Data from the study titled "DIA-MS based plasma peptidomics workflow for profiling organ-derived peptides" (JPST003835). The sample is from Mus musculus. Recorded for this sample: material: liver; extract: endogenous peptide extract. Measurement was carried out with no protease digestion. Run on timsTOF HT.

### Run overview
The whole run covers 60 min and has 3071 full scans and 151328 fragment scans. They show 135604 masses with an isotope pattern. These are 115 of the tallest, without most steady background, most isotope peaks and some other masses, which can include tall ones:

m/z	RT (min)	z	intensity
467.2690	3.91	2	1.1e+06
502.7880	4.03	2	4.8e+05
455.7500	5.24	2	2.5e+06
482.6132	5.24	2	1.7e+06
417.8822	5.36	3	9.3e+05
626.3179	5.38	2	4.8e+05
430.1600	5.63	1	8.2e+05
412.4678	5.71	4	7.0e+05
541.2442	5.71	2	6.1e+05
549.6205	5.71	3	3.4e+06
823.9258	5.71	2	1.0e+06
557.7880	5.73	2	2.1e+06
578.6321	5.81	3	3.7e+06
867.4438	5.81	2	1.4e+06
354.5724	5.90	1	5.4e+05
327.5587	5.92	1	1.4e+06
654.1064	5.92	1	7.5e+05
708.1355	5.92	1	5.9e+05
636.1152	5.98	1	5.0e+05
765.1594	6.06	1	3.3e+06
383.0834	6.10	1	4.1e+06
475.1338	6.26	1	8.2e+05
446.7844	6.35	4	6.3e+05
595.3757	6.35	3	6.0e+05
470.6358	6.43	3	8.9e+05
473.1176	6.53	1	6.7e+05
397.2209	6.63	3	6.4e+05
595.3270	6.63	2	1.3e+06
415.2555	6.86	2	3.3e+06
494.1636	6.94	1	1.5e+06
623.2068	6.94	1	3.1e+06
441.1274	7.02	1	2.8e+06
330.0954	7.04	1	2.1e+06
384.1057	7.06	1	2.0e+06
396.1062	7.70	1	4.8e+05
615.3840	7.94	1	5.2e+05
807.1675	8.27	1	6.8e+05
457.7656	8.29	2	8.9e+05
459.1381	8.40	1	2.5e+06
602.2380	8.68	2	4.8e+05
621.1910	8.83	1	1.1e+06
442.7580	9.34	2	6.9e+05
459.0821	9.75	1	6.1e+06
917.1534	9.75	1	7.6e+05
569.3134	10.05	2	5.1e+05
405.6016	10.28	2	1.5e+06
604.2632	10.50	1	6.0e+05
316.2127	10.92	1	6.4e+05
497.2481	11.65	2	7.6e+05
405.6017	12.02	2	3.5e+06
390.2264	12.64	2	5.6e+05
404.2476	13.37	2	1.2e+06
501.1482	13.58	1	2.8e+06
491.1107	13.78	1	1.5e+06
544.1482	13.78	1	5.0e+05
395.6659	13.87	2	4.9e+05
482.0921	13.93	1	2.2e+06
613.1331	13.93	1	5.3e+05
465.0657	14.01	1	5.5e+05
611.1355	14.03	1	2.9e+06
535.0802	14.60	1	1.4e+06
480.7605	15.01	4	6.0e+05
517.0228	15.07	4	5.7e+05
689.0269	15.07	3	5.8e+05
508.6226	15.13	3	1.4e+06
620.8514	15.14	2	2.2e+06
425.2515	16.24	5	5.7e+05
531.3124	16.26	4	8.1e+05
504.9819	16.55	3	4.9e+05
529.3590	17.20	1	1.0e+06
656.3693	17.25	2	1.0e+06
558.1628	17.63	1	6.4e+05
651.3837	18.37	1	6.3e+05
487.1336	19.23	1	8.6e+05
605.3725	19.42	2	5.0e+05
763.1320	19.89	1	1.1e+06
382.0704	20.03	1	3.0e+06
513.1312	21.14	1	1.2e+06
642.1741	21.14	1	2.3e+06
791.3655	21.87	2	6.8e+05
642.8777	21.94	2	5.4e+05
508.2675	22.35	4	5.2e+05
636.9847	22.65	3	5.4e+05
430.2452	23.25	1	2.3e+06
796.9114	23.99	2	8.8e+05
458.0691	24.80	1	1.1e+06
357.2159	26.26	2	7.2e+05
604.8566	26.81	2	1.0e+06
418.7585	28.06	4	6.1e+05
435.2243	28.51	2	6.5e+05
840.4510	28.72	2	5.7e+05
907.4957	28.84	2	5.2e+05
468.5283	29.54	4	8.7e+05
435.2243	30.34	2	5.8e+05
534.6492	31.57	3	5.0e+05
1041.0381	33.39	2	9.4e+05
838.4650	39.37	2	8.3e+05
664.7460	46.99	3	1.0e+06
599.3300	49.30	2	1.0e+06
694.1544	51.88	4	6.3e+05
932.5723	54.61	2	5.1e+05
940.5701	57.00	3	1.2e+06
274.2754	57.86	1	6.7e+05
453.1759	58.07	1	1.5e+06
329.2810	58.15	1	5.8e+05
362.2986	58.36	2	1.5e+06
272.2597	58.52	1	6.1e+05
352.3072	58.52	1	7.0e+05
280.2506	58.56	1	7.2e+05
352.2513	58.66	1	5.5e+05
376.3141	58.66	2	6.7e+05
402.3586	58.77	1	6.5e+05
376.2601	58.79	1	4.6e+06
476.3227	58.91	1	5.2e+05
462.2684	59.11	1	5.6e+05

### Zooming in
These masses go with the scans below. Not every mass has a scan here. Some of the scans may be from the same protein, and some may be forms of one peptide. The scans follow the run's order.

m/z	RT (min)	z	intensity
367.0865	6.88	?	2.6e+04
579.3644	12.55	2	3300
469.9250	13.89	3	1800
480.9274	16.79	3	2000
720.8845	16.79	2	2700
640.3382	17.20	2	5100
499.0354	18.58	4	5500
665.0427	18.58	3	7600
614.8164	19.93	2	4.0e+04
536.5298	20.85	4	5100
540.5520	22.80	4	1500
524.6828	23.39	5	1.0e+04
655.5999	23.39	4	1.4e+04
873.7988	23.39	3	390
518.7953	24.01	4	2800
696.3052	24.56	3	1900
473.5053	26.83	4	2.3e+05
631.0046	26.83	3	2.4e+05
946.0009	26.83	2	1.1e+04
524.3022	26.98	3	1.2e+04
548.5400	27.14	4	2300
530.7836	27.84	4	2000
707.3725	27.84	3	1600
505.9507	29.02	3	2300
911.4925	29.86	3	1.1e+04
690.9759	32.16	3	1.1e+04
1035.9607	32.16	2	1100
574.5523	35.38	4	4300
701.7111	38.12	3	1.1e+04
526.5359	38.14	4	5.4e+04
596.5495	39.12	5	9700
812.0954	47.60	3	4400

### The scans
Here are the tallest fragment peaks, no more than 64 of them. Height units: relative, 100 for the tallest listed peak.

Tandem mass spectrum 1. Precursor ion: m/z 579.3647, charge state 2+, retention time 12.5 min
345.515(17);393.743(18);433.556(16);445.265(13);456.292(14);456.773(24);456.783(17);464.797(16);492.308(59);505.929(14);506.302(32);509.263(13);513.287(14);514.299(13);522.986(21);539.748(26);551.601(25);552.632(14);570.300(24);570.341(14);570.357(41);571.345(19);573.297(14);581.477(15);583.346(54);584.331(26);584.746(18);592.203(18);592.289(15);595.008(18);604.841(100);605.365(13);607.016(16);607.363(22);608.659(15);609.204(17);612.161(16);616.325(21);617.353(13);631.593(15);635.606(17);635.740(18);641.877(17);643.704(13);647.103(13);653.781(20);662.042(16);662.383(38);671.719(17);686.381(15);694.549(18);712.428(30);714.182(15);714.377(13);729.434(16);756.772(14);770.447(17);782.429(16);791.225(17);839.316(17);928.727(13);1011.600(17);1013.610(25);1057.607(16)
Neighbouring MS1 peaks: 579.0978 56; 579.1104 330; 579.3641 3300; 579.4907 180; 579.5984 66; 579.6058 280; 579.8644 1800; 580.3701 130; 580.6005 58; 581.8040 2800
Best hit: ARWVAKSLVK [80%]
Ions assigned:
mz,ion
570.357,p-H2O++
506.302,b9++
712.428,b6
584.331,b5
456.773,b8++
456.783,y8-H2O++
1011.600,b9
782.429,b7-NH3
513.287,b4

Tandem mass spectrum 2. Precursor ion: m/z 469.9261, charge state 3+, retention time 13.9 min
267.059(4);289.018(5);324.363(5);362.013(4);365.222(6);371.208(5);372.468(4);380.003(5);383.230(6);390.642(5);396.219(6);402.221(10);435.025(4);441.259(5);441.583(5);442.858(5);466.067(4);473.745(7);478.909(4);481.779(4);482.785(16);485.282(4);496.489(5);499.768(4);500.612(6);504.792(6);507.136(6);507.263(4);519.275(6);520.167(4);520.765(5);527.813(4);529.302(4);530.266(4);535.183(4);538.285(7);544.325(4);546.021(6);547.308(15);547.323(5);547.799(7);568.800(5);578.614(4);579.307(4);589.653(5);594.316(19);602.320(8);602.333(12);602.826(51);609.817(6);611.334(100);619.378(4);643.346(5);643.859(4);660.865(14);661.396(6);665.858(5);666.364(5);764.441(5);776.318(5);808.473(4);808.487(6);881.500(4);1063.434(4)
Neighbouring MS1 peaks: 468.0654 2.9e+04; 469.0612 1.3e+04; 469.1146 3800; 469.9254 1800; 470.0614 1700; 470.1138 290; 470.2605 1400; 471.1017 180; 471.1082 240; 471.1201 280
Best hit: SVQESLERKFGK [99%]
Ions assigned:
mz,ion
611.334,y10++
602.826,b10++
594.316,b10-NH3++
482.785,y8++
547.308,y9++
660.865,y11++
602.333,y10-H2O++
520.765,b9-NH3++
764.441,y6

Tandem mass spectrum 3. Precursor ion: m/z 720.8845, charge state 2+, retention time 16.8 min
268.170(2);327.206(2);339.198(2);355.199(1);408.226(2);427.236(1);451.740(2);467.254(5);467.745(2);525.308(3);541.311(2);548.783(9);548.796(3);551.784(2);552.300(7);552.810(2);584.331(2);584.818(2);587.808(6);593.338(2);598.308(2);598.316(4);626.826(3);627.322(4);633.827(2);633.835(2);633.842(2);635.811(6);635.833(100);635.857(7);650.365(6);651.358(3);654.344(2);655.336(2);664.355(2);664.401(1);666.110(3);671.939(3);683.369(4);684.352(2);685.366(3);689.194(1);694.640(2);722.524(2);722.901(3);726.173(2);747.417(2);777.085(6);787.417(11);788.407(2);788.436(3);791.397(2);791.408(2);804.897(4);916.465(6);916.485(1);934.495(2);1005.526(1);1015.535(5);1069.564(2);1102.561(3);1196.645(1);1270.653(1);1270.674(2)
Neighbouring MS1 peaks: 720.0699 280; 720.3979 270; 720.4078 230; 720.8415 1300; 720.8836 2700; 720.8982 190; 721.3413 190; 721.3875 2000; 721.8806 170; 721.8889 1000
Best hit: AVPASVEHGRVYVG [99%]
Ions assigned:
mz,ion
635.833,y12++
787.417,y7
552.300,b11++
916.465,y8
650.365,y6
1015.535,y9
627.322,y12-NH3++
683.369,b13++
626.826,y12-H2O++
1102.561,y10
525.308,b6
685.366,y13++
633.835,b12++
791.408,b8
551.784,y10++
268.170,b3
339.198,b4
408.226,b5-H2O
593.338,y5
654.344,b7
355.199,internal VPAS
1270.653,y12

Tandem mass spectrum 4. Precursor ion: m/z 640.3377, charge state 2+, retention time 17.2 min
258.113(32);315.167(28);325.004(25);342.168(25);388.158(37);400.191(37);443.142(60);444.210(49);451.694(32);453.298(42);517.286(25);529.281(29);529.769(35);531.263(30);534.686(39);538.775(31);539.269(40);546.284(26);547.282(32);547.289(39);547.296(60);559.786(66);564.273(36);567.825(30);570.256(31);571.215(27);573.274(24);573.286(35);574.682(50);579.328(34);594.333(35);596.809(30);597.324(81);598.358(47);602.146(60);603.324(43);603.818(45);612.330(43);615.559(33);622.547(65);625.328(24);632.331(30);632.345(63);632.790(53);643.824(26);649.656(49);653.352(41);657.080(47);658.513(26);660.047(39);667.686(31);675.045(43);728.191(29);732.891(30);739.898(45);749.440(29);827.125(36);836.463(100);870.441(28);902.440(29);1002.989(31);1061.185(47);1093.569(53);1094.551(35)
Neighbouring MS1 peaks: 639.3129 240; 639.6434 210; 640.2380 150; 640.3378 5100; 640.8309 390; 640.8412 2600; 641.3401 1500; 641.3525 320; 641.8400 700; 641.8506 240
Best hit: SVQESLERKFG [99%]
Ions assigned:
mz,ion
836.463,y7
1093.569,y9
444.210,b4
547.289,y9++
538.775,y9-NH3++
529.281,b9++
749.440,y6
315.167,b3

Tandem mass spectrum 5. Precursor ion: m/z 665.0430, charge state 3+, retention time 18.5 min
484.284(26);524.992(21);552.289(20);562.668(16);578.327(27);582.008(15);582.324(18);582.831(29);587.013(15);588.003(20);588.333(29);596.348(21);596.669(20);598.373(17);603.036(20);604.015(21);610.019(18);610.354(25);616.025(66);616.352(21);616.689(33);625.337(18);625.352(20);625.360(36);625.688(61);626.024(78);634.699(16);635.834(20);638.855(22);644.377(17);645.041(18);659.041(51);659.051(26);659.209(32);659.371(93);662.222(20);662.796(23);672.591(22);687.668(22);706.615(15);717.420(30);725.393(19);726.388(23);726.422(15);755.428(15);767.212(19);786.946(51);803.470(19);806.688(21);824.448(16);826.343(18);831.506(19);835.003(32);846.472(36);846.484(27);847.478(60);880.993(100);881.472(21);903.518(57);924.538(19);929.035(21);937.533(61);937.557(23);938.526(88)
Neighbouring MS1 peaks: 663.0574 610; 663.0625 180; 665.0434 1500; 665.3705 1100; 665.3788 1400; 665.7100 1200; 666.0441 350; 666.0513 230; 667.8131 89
Best hit: STISSHLATKHLKEGGLLT [90%]
Ions assigned:
mz,ion
880.993,b17++
659.371,p-NH3+++
937.533,b18++
659.041,p-H2O+++
625.360,y12-H2O++
846.472,y16++
717.420,y7
484.284,y9++
726.388,b7
638.855,b12++
824.448,b16++

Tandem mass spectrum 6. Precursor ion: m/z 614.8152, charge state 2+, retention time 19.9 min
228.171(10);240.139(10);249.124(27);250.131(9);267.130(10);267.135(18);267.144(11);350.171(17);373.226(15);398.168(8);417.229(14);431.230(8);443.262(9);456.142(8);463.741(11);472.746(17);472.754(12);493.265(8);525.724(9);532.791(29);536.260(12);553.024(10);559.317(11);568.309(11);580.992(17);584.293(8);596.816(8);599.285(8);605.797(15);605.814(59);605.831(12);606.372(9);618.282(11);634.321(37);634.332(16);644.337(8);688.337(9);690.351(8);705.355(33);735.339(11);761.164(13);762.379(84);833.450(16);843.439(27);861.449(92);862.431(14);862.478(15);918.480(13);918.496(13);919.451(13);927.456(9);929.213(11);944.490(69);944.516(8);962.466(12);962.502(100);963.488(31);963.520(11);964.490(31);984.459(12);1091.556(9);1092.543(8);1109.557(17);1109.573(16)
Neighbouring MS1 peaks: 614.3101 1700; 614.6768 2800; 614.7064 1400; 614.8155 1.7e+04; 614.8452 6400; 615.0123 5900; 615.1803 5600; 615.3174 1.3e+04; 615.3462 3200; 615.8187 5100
Best hit: KVYNEAGVTFT [99%]
Ions assigned:
mz,ion
962.502,b9
861.449,b8
762.379,b7
944.490,b9-H2O
605.814,p-H2O++
634.321,b5
705.355,b6
843.439,b8-H2O
249.124,y2-H2O
267.135,y2
350.171,y3-H2O
472.746,b9-H2O++
1109.557,b10
833.450,a8
373.226,b3-H2O
228.171,b2
1091.556,b10-H2O
688.337,b6-NH3
431.230,b8++
1092.543,b10-NH3

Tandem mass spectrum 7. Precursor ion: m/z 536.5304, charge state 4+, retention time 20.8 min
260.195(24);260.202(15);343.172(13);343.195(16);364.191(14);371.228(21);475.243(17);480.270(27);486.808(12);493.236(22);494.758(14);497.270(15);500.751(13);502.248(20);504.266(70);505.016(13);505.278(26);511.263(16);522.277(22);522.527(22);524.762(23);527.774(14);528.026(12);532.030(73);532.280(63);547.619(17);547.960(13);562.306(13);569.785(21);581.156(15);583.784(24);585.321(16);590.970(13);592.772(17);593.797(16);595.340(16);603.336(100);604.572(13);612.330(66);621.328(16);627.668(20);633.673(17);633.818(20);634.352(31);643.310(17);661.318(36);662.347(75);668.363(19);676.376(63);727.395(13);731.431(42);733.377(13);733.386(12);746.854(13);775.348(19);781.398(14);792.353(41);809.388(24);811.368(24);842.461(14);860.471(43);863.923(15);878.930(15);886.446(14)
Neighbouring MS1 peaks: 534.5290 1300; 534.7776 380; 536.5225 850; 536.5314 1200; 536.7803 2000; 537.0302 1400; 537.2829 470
Best hit: GTSKESAMKTYVEKVDELK [99%]
Ions assigned:
mz,ion
603.336,y5
662.347,y17+++
532.030,p-H2O++++
504.266,y4
612.330,y10++
676.376,y11++
532.280,p-NH3++++
860.471,y7
731.431,y6
792.353,b8
661.318,b7
480.270,y8++
583.784,b11-H2O++
260.195,y2
522.527,y18++++ 13C
522.277,y18++++
371.228,y3-H2O
502.248,b10-H2O++
643.310,b7-H2O
547.619,y14+++
343.195,internal KVD
585.321,y5-H2O
842.461,y7-H2O
733.386,y12-NH3++

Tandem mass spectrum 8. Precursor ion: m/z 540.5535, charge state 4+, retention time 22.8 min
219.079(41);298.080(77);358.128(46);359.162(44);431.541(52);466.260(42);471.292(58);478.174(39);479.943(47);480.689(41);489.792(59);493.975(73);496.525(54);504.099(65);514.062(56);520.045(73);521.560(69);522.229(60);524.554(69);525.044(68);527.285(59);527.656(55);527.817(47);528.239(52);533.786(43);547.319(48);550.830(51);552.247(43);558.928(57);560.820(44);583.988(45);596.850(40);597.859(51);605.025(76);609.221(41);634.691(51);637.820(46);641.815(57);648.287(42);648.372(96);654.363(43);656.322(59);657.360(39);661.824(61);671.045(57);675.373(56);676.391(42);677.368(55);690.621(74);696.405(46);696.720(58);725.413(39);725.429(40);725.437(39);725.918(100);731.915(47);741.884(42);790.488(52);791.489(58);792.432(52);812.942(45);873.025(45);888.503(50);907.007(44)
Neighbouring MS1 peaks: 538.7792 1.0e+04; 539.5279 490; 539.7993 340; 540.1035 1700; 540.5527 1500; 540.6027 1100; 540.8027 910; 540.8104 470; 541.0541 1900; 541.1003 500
Best hit: AM[Oxidation]KTYVEKVDELKKKYGI [90%]
Ions assigned:
mz,ion
696.720,y17+++
547.319,y9++
907.007,y15++
533.786,b9++
219.079,b2
596.850,y10++
725.413,y12++

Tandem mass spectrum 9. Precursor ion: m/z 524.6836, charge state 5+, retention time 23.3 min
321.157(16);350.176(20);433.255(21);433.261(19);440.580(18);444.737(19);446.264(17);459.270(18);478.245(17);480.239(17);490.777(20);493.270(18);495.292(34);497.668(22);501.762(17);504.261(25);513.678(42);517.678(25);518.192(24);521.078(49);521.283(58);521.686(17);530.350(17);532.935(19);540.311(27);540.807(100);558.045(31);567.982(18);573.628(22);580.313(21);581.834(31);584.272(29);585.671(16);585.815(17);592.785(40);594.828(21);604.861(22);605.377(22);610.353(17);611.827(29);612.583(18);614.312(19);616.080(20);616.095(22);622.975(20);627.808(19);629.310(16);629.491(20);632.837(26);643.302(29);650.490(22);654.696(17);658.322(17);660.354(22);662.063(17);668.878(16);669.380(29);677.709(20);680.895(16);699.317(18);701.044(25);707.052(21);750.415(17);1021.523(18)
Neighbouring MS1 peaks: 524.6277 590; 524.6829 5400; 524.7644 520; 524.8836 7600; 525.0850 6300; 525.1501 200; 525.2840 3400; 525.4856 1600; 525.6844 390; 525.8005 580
Best hit: GTSKESAMKTYVEKVDELKKKYG [90%]
Ions assigned:
mz,ion
521.283,p-NH3^5
521.078,p-H2O^5
592.785,b11++
495.292,y4
643.302,b7-H2O
584.272,b11-NH3++
540.311,y9++
350.176,y3-NH3
490.777,y8++
433.261,y7++
668.878,y11++

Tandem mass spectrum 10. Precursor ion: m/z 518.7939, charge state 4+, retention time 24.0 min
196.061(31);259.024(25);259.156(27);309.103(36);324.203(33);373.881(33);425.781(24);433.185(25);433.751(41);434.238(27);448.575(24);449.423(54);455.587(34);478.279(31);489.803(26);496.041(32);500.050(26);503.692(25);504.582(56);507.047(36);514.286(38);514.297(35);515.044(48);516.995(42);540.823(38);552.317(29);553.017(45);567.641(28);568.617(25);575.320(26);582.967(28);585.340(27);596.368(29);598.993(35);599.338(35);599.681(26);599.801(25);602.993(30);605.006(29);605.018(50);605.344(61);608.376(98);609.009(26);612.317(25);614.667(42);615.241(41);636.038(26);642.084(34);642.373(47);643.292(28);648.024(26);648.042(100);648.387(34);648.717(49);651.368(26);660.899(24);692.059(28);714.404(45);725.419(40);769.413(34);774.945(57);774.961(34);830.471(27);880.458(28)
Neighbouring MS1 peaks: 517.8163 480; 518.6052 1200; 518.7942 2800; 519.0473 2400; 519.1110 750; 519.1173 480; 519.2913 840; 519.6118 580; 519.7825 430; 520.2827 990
Best hit: MKTYVEKVDELKKKYGI [90%]
Ions assigned:
mz,ion
608.376,y5
605.344,y15+++ 13C
725.419,y12++
514.286,p-H2O++++
774.961,y13++
605.006,y15+++
880.458,b7
489.803,y8++
660.899,y11++

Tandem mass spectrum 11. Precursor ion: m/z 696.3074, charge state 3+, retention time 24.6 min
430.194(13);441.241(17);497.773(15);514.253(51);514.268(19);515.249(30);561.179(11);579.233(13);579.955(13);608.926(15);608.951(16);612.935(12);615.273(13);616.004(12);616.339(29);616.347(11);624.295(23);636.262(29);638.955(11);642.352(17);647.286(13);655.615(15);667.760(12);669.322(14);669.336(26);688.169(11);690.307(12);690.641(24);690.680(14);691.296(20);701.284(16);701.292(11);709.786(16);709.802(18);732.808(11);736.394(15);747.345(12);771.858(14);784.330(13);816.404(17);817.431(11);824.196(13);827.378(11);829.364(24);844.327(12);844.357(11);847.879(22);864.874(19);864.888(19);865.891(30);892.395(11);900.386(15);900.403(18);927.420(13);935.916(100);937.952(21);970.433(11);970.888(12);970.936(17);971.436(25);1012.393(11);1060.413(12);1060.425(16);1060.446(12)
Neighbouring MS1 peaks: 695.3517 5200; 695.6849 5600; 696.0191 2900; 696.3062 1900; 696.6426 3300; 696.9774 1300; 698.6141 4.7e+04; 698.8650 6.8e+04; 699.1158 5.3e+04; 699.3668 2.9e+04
Best hit: SEAAADREDDPNFFKM[Oxidation]VE [99%]
Ions assigned:
mz,ion
935.916,y16++
514.253,y8++
636.262,b12++
971.436,b17++ 13C2
829.364,y13++
690.641,p-NH3+++
864.874,y14++
900.403,y15++
709.802,b13++
816.404,y6
970.936,b17++ 13C
701.284,b13-NH3++
669.322,y5
771.858,y12++
430.194,b5
579.233,b11++
927.420,y16-NH3++
1060.413,b10
690.307,p-H2O+++
970.433,b17++

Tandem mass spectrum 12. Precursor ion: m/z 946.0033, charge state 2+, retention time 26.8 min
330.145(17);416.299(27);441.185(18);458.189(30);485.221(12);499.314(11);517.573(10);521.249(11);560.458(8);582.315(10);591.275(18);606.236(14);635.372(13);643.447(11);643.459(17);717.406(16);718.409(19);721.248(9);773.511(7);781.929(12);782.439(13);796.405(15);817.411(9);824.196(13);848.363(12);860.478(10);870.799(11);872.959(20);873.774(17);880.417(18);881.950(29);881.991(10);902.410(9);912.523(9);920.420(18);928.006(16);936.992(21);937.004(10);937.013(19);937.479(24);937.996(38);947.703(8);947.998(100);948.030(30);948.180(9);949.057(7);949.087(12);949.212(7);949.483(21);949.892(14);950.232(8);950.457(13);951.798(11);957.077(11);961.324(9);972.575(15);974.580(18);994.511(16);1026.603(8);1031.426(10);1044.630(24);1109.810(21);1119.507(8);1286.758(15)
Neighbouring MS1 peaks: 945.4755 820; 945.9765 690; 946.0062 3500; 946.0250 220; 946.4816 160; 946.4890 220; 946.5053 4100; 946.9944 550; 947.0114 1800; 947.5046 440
Best hit: [Acetyl]-SQAEFDKAAEEVKRLK [99%]
Ions assigned:
mz,ion
458.189,b4
416.299,y3
937.479,p-NH3++
936.992,p-H2O++
872.959,b15++
643.459,y5
717.406,y12++
1286.758,y11
972.575,y8
635.372,y11-NH3++
848.363,b7
781.929,y13++
1026.603,y9-NH3
1119.507,b10

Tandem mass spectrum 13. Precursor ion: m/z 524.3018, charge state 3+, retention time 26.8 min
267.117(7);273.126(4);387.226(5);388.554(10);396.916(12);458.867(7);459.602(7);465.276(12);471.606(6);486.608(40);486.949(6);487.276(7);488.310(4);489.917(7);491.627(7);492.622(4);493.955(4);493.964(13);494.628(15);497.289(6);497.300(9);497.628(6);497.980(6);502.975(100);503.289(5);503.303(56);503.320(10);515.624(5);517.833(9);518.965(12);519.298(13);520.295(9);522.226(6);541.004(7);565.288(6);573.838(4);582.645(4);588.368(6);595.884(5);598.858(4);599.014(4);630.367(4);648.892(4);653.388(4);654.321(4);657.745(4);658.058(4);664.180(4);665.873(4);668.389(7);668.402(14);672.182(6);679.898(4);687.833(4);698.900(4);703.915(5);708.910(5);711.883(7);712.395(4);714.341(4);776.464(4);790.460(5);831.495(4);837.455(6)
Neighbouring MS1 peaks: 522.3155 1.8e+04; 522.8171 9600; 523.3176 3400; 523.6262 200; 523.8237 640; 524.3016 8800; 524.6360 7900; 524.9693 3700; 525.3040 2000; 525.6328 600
Best hit: no confident match

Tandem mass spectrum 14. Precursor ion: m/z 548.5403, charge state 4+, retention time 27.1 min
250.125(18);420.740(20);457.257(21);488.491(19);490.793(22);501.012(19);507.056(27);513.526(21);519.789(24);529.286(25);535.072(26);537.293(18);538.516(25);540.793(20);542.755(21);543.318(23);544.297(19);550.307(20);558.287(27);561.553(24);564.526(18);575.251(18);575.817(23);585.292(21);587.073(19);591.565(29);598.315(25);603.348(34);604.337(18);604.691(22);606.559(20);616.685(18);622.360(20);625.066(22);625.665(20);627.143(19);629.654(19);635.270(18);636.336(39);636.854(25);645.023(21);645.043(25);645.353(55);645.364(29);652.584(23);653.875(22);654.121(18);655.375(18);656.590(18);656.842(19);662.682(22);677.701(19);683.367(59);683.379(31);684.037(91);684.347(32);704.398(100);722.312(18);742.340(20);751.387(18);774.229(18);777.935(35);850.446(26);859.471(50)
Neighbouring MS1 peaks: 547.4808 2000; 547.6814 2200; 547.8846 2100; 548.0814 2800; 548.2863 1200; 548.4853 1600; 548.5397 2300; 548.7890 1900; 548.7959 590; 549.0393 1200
Best hit: [Acetyl]-TDSKYFTTNKKGEIFELK [90%]
Ions assigned:
mz,ion
704.398,y12++
683.367,y17+++
859.471,y14++
777.935,y13++
603.348,y10++
645.364,y11-NH3++
653.875,y11++
645.023,y16+++

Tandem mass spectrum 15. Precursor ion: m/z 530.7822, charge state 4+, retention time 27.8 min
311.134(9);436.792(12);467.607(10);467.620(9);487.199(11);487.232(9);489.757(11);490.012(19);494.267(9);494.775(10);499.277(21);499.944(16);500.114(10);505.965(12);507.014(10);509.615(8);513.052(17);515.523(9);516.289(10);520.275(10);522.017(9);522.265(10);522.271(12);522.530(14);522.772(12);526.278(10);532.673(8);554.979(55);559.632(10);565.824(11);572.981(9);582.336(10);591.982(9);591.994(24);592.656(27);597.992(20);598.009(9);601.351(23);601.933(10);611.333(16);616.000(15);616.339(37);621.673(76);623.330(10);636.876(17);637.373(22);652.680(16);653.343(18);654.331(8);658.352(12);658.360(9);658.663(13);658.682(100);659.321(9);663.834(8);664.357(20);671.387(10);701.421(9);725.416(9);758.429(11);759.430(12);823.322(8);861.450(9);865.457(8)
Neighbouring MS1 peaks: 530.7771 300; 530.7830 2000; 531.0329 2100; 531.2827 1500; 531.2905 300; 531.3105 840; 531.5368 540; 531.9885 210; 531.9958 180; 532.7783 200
Best hit: [Acetyl]-SQAEFDKAAEEVKRLKTQ [99%]
Ions assigned:
mz,ion
658.682,b17+++
621.673,y16+++
554.979,y14+++
601.351,y10++
637.373,y11++ 13C
597.992,y15+++
664.357,y17+++
636.876,y11++
436.792,y7++
565.824,y9++
758.429,y13++
467.607,y12+++
526.278,p-H2O++++
311.134,b3-H2O

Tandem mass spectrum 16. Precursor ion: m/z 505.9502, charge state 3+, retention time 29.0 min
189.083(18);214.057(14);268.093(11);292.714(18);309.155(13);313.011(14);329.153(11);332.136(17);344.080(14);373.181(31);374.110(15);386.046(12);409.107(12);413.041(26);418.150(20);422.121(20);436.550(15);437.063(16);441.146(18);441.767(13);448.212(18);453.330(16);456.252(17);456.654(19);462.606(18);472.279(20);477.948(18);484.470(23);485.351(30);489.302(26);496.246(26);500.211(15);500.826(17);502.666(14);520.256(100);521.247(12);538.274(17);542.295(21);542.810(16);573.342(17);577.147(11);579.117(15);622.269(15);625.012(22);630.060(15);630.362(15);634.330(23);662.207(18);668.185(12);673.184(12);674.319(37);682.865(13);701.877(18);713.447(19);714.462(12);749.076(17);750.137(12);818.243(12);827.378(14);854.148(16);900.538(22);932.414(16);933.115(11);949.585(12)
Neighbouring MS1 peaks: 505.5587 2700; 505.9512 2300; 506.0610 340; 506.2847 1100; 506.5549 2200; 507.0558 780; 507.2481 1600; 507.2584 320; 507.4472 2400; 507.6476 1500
Best hit: RSEFPWEVPKKL [99%]
Ions assigned:
mz,ion
520.256,b4
373.181,b3
485.351,y4
713.447,y6
292.714,y5++
932.414,b7
309.155,b5++

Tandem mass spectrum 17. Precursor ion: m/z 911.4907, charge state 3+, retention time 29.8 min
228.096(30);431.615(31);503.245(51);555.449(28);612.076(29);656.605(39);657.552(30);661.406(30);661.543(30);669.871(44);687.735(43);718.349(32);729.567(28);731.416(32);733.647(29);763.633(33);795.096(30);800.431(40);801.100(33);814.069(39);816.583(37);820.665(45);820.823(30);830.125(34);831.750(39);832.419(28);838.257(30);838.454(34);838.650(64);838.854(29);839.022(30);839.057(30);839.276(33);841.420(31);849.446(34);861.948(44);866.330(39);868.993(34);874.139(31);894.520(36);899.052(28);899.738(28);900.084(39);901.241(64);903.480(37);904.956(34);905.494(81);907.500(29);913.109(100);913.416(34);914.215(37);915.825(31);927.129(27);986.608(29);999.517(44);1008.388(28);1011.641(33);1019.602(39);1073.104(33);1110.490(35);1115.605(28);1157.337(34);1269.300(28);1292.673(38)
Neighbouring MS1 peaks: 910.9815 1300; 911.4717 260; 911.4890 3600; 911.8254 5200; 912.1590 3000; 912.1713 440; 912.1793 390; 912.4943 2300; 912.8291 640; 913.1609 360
Best hit: GTSKESAMKTYVEKVDELKKKYGI [60%]
Ions assigned:
mz,ion
905.494,p-H2O+++
503.245,b5
1292.673,b23-NH3++
228.096,b3-H2O
1115.605,y19++

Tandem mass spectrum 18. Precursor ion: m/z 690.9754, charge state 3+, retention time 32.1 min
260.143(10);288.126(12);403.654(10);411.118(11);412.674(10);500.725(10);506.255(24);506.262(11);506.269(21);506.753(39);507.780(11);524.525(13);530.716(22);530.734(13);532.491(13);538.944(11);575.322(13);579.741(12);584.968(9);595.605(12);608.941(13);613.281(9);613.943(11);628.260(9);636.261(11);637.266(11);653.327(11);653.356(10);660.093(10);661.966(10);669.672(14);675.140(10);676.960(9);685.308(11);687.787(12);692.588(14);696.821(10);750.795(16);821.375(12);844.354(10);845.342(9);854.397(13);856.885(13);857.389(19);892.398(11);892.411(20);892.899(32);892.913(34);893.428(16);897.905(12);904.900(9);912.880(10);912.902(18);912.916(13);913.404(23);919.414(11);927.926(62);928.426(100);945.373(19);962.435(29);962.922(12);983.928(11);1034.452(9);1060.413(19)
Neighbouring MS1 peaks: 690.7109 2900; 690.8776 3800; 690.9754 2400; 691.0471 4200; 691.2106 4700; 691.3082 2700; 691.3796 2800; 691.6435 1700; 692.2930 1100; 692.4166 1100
Compared with scan 11, this peptide measures about 16.00 Da lighter. Shared peaks include that scan's b10 and b12++. Shifted by that mass, divided by the ion's charge: that scan's b17++ to 962.435, y5 to 653.327, y8++ to 506.255, y13++ to 821.375, y14++ to 856.885.
Best hit: SEAAADREDDPNFFKMVE [99%]
Ions assigned:
mz,ion
928.426,y16++ 13C
927.926,y16++
962.435,b17++
506.255,y8++
913.404,b16++ 13C
530.716,b10++
1060.413,b10
945.373,b9
857.389,y14++ 13C
912.902,b16++
856.885,y14++
821.375,y13++
919.414,y16-NH3++
653.327,y5
685.308,p-NH3+++
983.928,y17-NH3++
636.261,b12++
506.262,y4
892.398,y15++
661.966,y17+++

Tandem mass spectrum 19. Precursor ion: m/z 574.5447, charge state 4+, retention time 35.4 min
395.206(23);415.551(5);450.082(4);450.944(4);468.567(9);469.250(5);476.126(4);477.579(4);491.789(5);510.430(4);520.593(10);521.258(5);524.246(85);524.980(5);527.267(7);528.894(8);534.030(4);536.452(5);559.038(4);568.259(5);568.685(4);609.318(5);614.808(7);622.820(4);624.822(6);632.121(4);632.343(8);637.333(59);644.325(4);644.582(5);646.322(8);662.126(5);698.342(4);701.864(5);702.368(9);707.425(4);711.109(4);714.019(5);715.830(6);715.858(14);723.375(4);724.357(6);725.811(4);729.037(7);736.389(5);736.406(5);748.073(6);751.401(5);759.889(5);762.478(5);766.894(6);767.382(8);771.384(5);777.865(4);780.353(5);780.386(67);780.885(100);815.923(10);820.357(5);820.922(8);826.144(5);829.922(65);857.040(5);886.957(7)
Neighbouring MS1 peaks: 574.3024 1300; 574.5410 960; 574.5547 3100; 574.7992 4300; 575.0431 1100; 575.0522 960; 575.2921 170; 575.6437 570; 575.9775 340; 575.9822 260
Best hit: LSFPIRRDDGSWEVIEGYR [90%]
Ions assigned:
mz,ion
780.885,b13++ 13C
524.246,y4
780.386,b13++
829.922,b14++
637.333,y5
395.206,y3
715.858,b12++
520.593,b13+++
820.922,b14-H2O++
415.551,b11+++
736.406,y6
771.384,b13-H2O++
622.820,b11++
477.579,b12+++

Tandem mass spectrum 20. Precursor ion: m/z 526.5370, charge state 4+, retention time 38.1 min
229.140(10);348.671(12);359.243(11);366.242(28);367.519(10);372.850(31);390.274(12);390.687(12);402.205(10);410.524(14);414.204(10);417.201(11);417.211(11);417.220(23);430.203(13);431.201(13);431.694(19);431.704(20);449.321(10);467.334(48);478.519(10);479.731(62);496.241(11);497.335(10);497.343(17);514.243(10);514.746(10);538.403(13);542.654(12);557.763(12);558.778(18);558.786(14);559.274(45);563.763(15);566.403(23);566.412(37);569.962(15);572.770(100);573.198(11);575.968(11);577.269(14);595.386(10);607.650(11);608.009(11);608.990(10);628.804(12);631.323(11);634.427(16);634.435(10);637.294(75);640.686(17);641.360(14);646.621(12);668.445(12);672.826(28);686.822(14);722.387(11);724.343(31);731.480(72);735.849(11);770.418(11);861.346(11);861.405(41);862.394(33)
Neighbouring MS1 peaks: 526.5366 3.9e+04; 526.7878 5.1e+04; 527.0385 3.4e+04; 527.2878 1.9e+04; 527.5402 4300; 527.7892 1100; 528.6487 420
Best hit: HFGRSEFPWEVPKKLVF [90%]
Ions assigned:
mz,ion
572.770,b9++
637.294,b10++
731.480,y6
479.731,b8++
467.334,internal PKKL
861.405,b7
366.242,y6++
566.403,internal PKKLV
634.427,y5
563.763,b9-H2O++
686.822,b11++
430.203,internal GRSE
431.201,b7++
348.671,b6-H2O++
575.968,b14+++

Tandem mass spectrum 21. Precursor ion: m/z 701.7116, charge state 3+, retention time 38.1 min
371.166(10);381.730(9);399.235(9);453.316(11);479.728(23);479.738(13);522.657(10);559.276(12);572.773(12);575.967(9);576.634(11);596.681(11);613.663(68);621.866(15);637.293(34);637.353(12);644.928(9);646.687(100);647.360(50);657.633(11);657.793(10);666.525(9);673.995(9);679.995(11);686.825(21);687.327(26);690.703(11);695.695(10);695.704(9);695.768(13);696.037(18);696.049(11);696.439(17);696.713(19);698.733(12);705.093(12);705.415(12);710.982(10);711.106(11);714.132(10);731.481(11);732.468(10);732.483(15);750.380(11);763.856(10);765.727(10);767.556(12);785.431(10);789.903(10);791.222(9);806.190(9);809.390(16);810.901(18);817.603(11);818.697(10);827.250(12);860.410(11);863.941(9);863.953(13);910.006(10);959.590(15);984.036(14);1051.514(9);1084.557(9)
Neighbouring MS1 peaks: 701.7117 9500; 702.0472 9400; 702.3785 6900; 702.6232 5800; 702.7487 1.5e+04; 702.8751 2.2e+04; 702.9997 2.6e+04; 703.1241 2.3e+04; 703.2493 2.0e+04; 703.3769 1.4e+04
The same neutral mass as scan 20, in a different charge state and at about the same time. Recurring here: scan 20's b8++, b9++, b10++, b11++ and y6.
Best hit: HFGRSEFPWEVPKKLVF [90%]
Ions assigned:
mz,ion
637.293,b10++
687.327,b11++ 13C
479.728,b8++
686.825,b11++
696.037,p-NH3+++
621.866,y10++
959.590,y8
572.773,b9++
731.481,y6
910.006,y15++
695.704,p-H2O+++

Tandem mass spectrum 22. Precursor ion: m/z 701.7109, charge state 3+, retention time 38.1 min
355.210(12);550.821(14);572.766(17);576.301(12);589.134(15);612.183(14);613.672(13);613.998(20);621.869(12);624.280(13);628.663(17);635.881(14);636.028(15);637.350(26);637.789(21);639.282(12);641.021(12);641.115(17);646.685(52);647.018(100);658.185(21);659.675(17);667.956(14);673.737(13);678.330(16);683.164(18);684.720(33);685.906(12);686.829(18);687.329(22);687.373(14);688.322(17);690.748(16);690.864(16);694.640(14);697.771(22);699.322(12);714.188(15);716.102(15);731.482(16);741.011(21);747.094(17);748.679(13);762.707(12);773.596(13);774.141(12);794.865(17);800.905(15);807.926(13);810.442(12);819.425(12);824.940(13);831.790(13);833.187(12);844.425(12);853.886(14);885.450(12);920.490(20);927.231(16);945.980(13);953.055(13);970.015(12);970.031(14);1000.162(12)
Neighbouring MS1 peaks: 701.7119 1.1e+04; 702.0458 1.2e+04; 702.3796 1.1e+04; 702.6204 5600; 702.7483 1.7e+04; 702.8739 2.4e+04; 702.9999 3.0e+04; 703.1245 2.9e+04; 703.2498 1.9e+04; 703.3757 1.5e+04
Same precursor as scan 21 and at about the same time. Recurring here: that scan's b9++, b11++, y6 and y10++.
Best hit: HFGRSEFPWEVPKKLVF [60%]
Ions assigned:
mz,ion
687.329,b11++ 13C
686.829,b11++
572.766,b9++
731.482,y6
621.869,y10++

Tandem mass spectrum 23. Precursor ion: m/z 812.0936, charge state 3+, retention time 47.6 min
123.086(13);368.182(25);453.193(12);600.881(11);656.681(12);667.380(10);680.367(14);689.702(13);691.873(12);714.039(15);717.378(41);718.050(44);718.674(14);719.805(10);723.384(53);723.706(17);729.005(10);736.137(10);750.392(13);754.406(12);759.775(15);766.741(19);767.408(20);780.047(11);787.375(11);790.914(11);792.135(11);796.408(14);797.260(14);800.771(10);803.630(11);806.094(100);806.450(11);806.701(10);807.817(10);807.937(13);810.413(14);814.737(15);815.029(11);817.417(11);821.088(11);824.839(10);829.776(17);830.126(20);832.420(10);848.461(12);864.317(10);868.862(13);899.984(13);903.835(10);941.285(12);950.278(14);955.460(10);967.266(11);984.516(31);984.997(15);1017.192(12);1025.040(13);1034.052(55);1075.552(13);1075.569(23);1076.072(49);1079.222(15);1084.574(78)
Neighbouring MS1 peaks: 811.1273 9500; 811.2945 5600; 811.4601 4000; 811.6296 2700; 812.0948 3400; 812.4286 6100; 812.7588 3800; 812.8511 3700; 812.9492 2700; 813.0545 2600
Best hit: AAYVNAIEKVFKVYNEAGVTFT [60%]
Ions assigned:
mz,ion
806.094,p-H2O+++
1084.574,b20++
1034.052,b19++
1076.072,b20-H2O++ 13C
984.516,b18++
368.182,y3
1075.569,b20-H2O++
1025.040,b19-H2O++
832.420,b8

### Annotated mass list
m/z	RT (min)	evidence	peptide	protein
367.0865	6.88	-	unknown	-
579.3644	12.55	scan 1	ARWVAKSLVK (uncertain)	Mat1a (or a close relative), if the peptide is right
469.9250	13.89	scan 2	SVQESLERKFGK	Glud1
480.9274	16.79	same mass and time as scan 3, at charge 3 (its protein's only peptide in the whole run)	AVPASVEHGRVYVG	Hsd3b7 (rests on one peptide)
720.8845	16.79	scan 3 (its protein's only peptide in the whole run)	AVPASVEHGRVYVG	Hsd3b7 (rests on one peptide)
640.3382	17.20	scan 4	SVQESLERKFG	Glud1
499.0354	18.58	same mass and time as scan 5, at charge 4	STISSHLATKHLKEGGLLT	Qdpr
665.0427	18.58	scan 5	STISSHLATKHLKEGGLLT	Qdpr
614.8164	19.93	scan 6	KVYNEAGVTFT	Glud1
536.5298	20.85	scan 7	GTSKESAMKTYVEKVDELK	Dbi
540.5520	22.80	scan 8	AM[Oxidation]KTYVEKVDELKKKYGI	Dbi
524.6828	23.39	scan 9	GTSKESAMKTYVEKVDELKKKYG	Dbi
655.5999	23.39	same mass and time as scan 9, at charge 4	GTSKESAMKTYVEKVDELKKKYG	Dbi
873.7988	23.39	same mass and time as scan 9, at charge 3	GTSKESAMKTYVEKVDELKKKYG	Dbi
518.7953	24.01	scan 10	MKTYVEKVDELKKKYGI	Dbi
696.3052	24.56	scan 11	SEAAADREDDPNFFKM[Oxidation]VE	Glud1
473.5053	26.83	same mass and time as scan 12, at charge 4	[Acetyl]-SQAEFDKAAEEVKRLK	Dbi
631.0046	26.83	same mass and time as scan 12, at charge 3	[Acetyl]-SQAEFDKAAEEVKRLK	Dbi
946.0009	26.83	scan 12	[Acetyl]-SQAEFDKAAEEVKRLK	Dbi
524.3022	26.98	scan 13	unknown	-
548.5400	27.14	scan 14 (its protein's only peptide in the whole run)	[Acetyl]-TDSKYFTTNKKGEIFELK	Ap2b1 (rests on one peptide)
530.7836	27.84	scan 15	[Acetyl]-SQAEFDKAAEEVKRLKTQ	Dbi
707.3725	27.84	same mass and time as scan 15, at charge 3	[Acetyl]-SQAEFDKAAEEVKRLKTQ	Dbi
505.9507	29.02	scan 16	RSEFPWEVPKKL	Mat1a
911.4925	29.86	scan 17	GTSKESAMKTYVEKVDELKKKYGI (uncertain)	Dbi, if the peptide is right
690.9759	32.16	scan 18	SEAAADREDDPNFFKMVE	Glud1
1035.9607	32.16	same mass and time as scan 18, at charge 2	SEAAADREDDPNFFKMVE	Glud1
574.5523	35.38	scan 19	LSFPIRRDDGSWEVIEGYR	Glud1
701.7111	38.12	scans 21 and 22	HFGRSEFPWEVPKKLVF	Mat1a
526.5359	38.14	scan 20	HFGRSEFPWEVPKKLVF	Mat1a
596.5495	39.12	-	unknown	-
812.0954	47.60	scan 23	AAYVNAIEKVFKVYNEAGVTFT (uncertain)	Glud1, if the peptide is right

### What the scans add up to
- Scans 2, 4, 6, 11, 18 and 19: 5 peptides of Glutamate dehydrogenase 1, mitochondrial (Glud1, P26443). These scans cover residues 54-71, 118-136, 469-480 and 548-558 of its 558 residues. Scan 23 may belong here too.
- Scans 7, 8, 9, 10, 12 and 15: 6 peptides of Acyl-CoA-binding protein (Dbi, P31786). These scans cover residues 2-19 and 64-87 of its 87 residues. Scan 17 may belong here too.
- Scans 16, 20 and 21: 2 peptides of S-adenosylmethionine synthase isoform type-1 (Mat1a, Q91X83). These scans cover residues 380-396 of its 396 residues. Scans 1 and 22 may belong here too.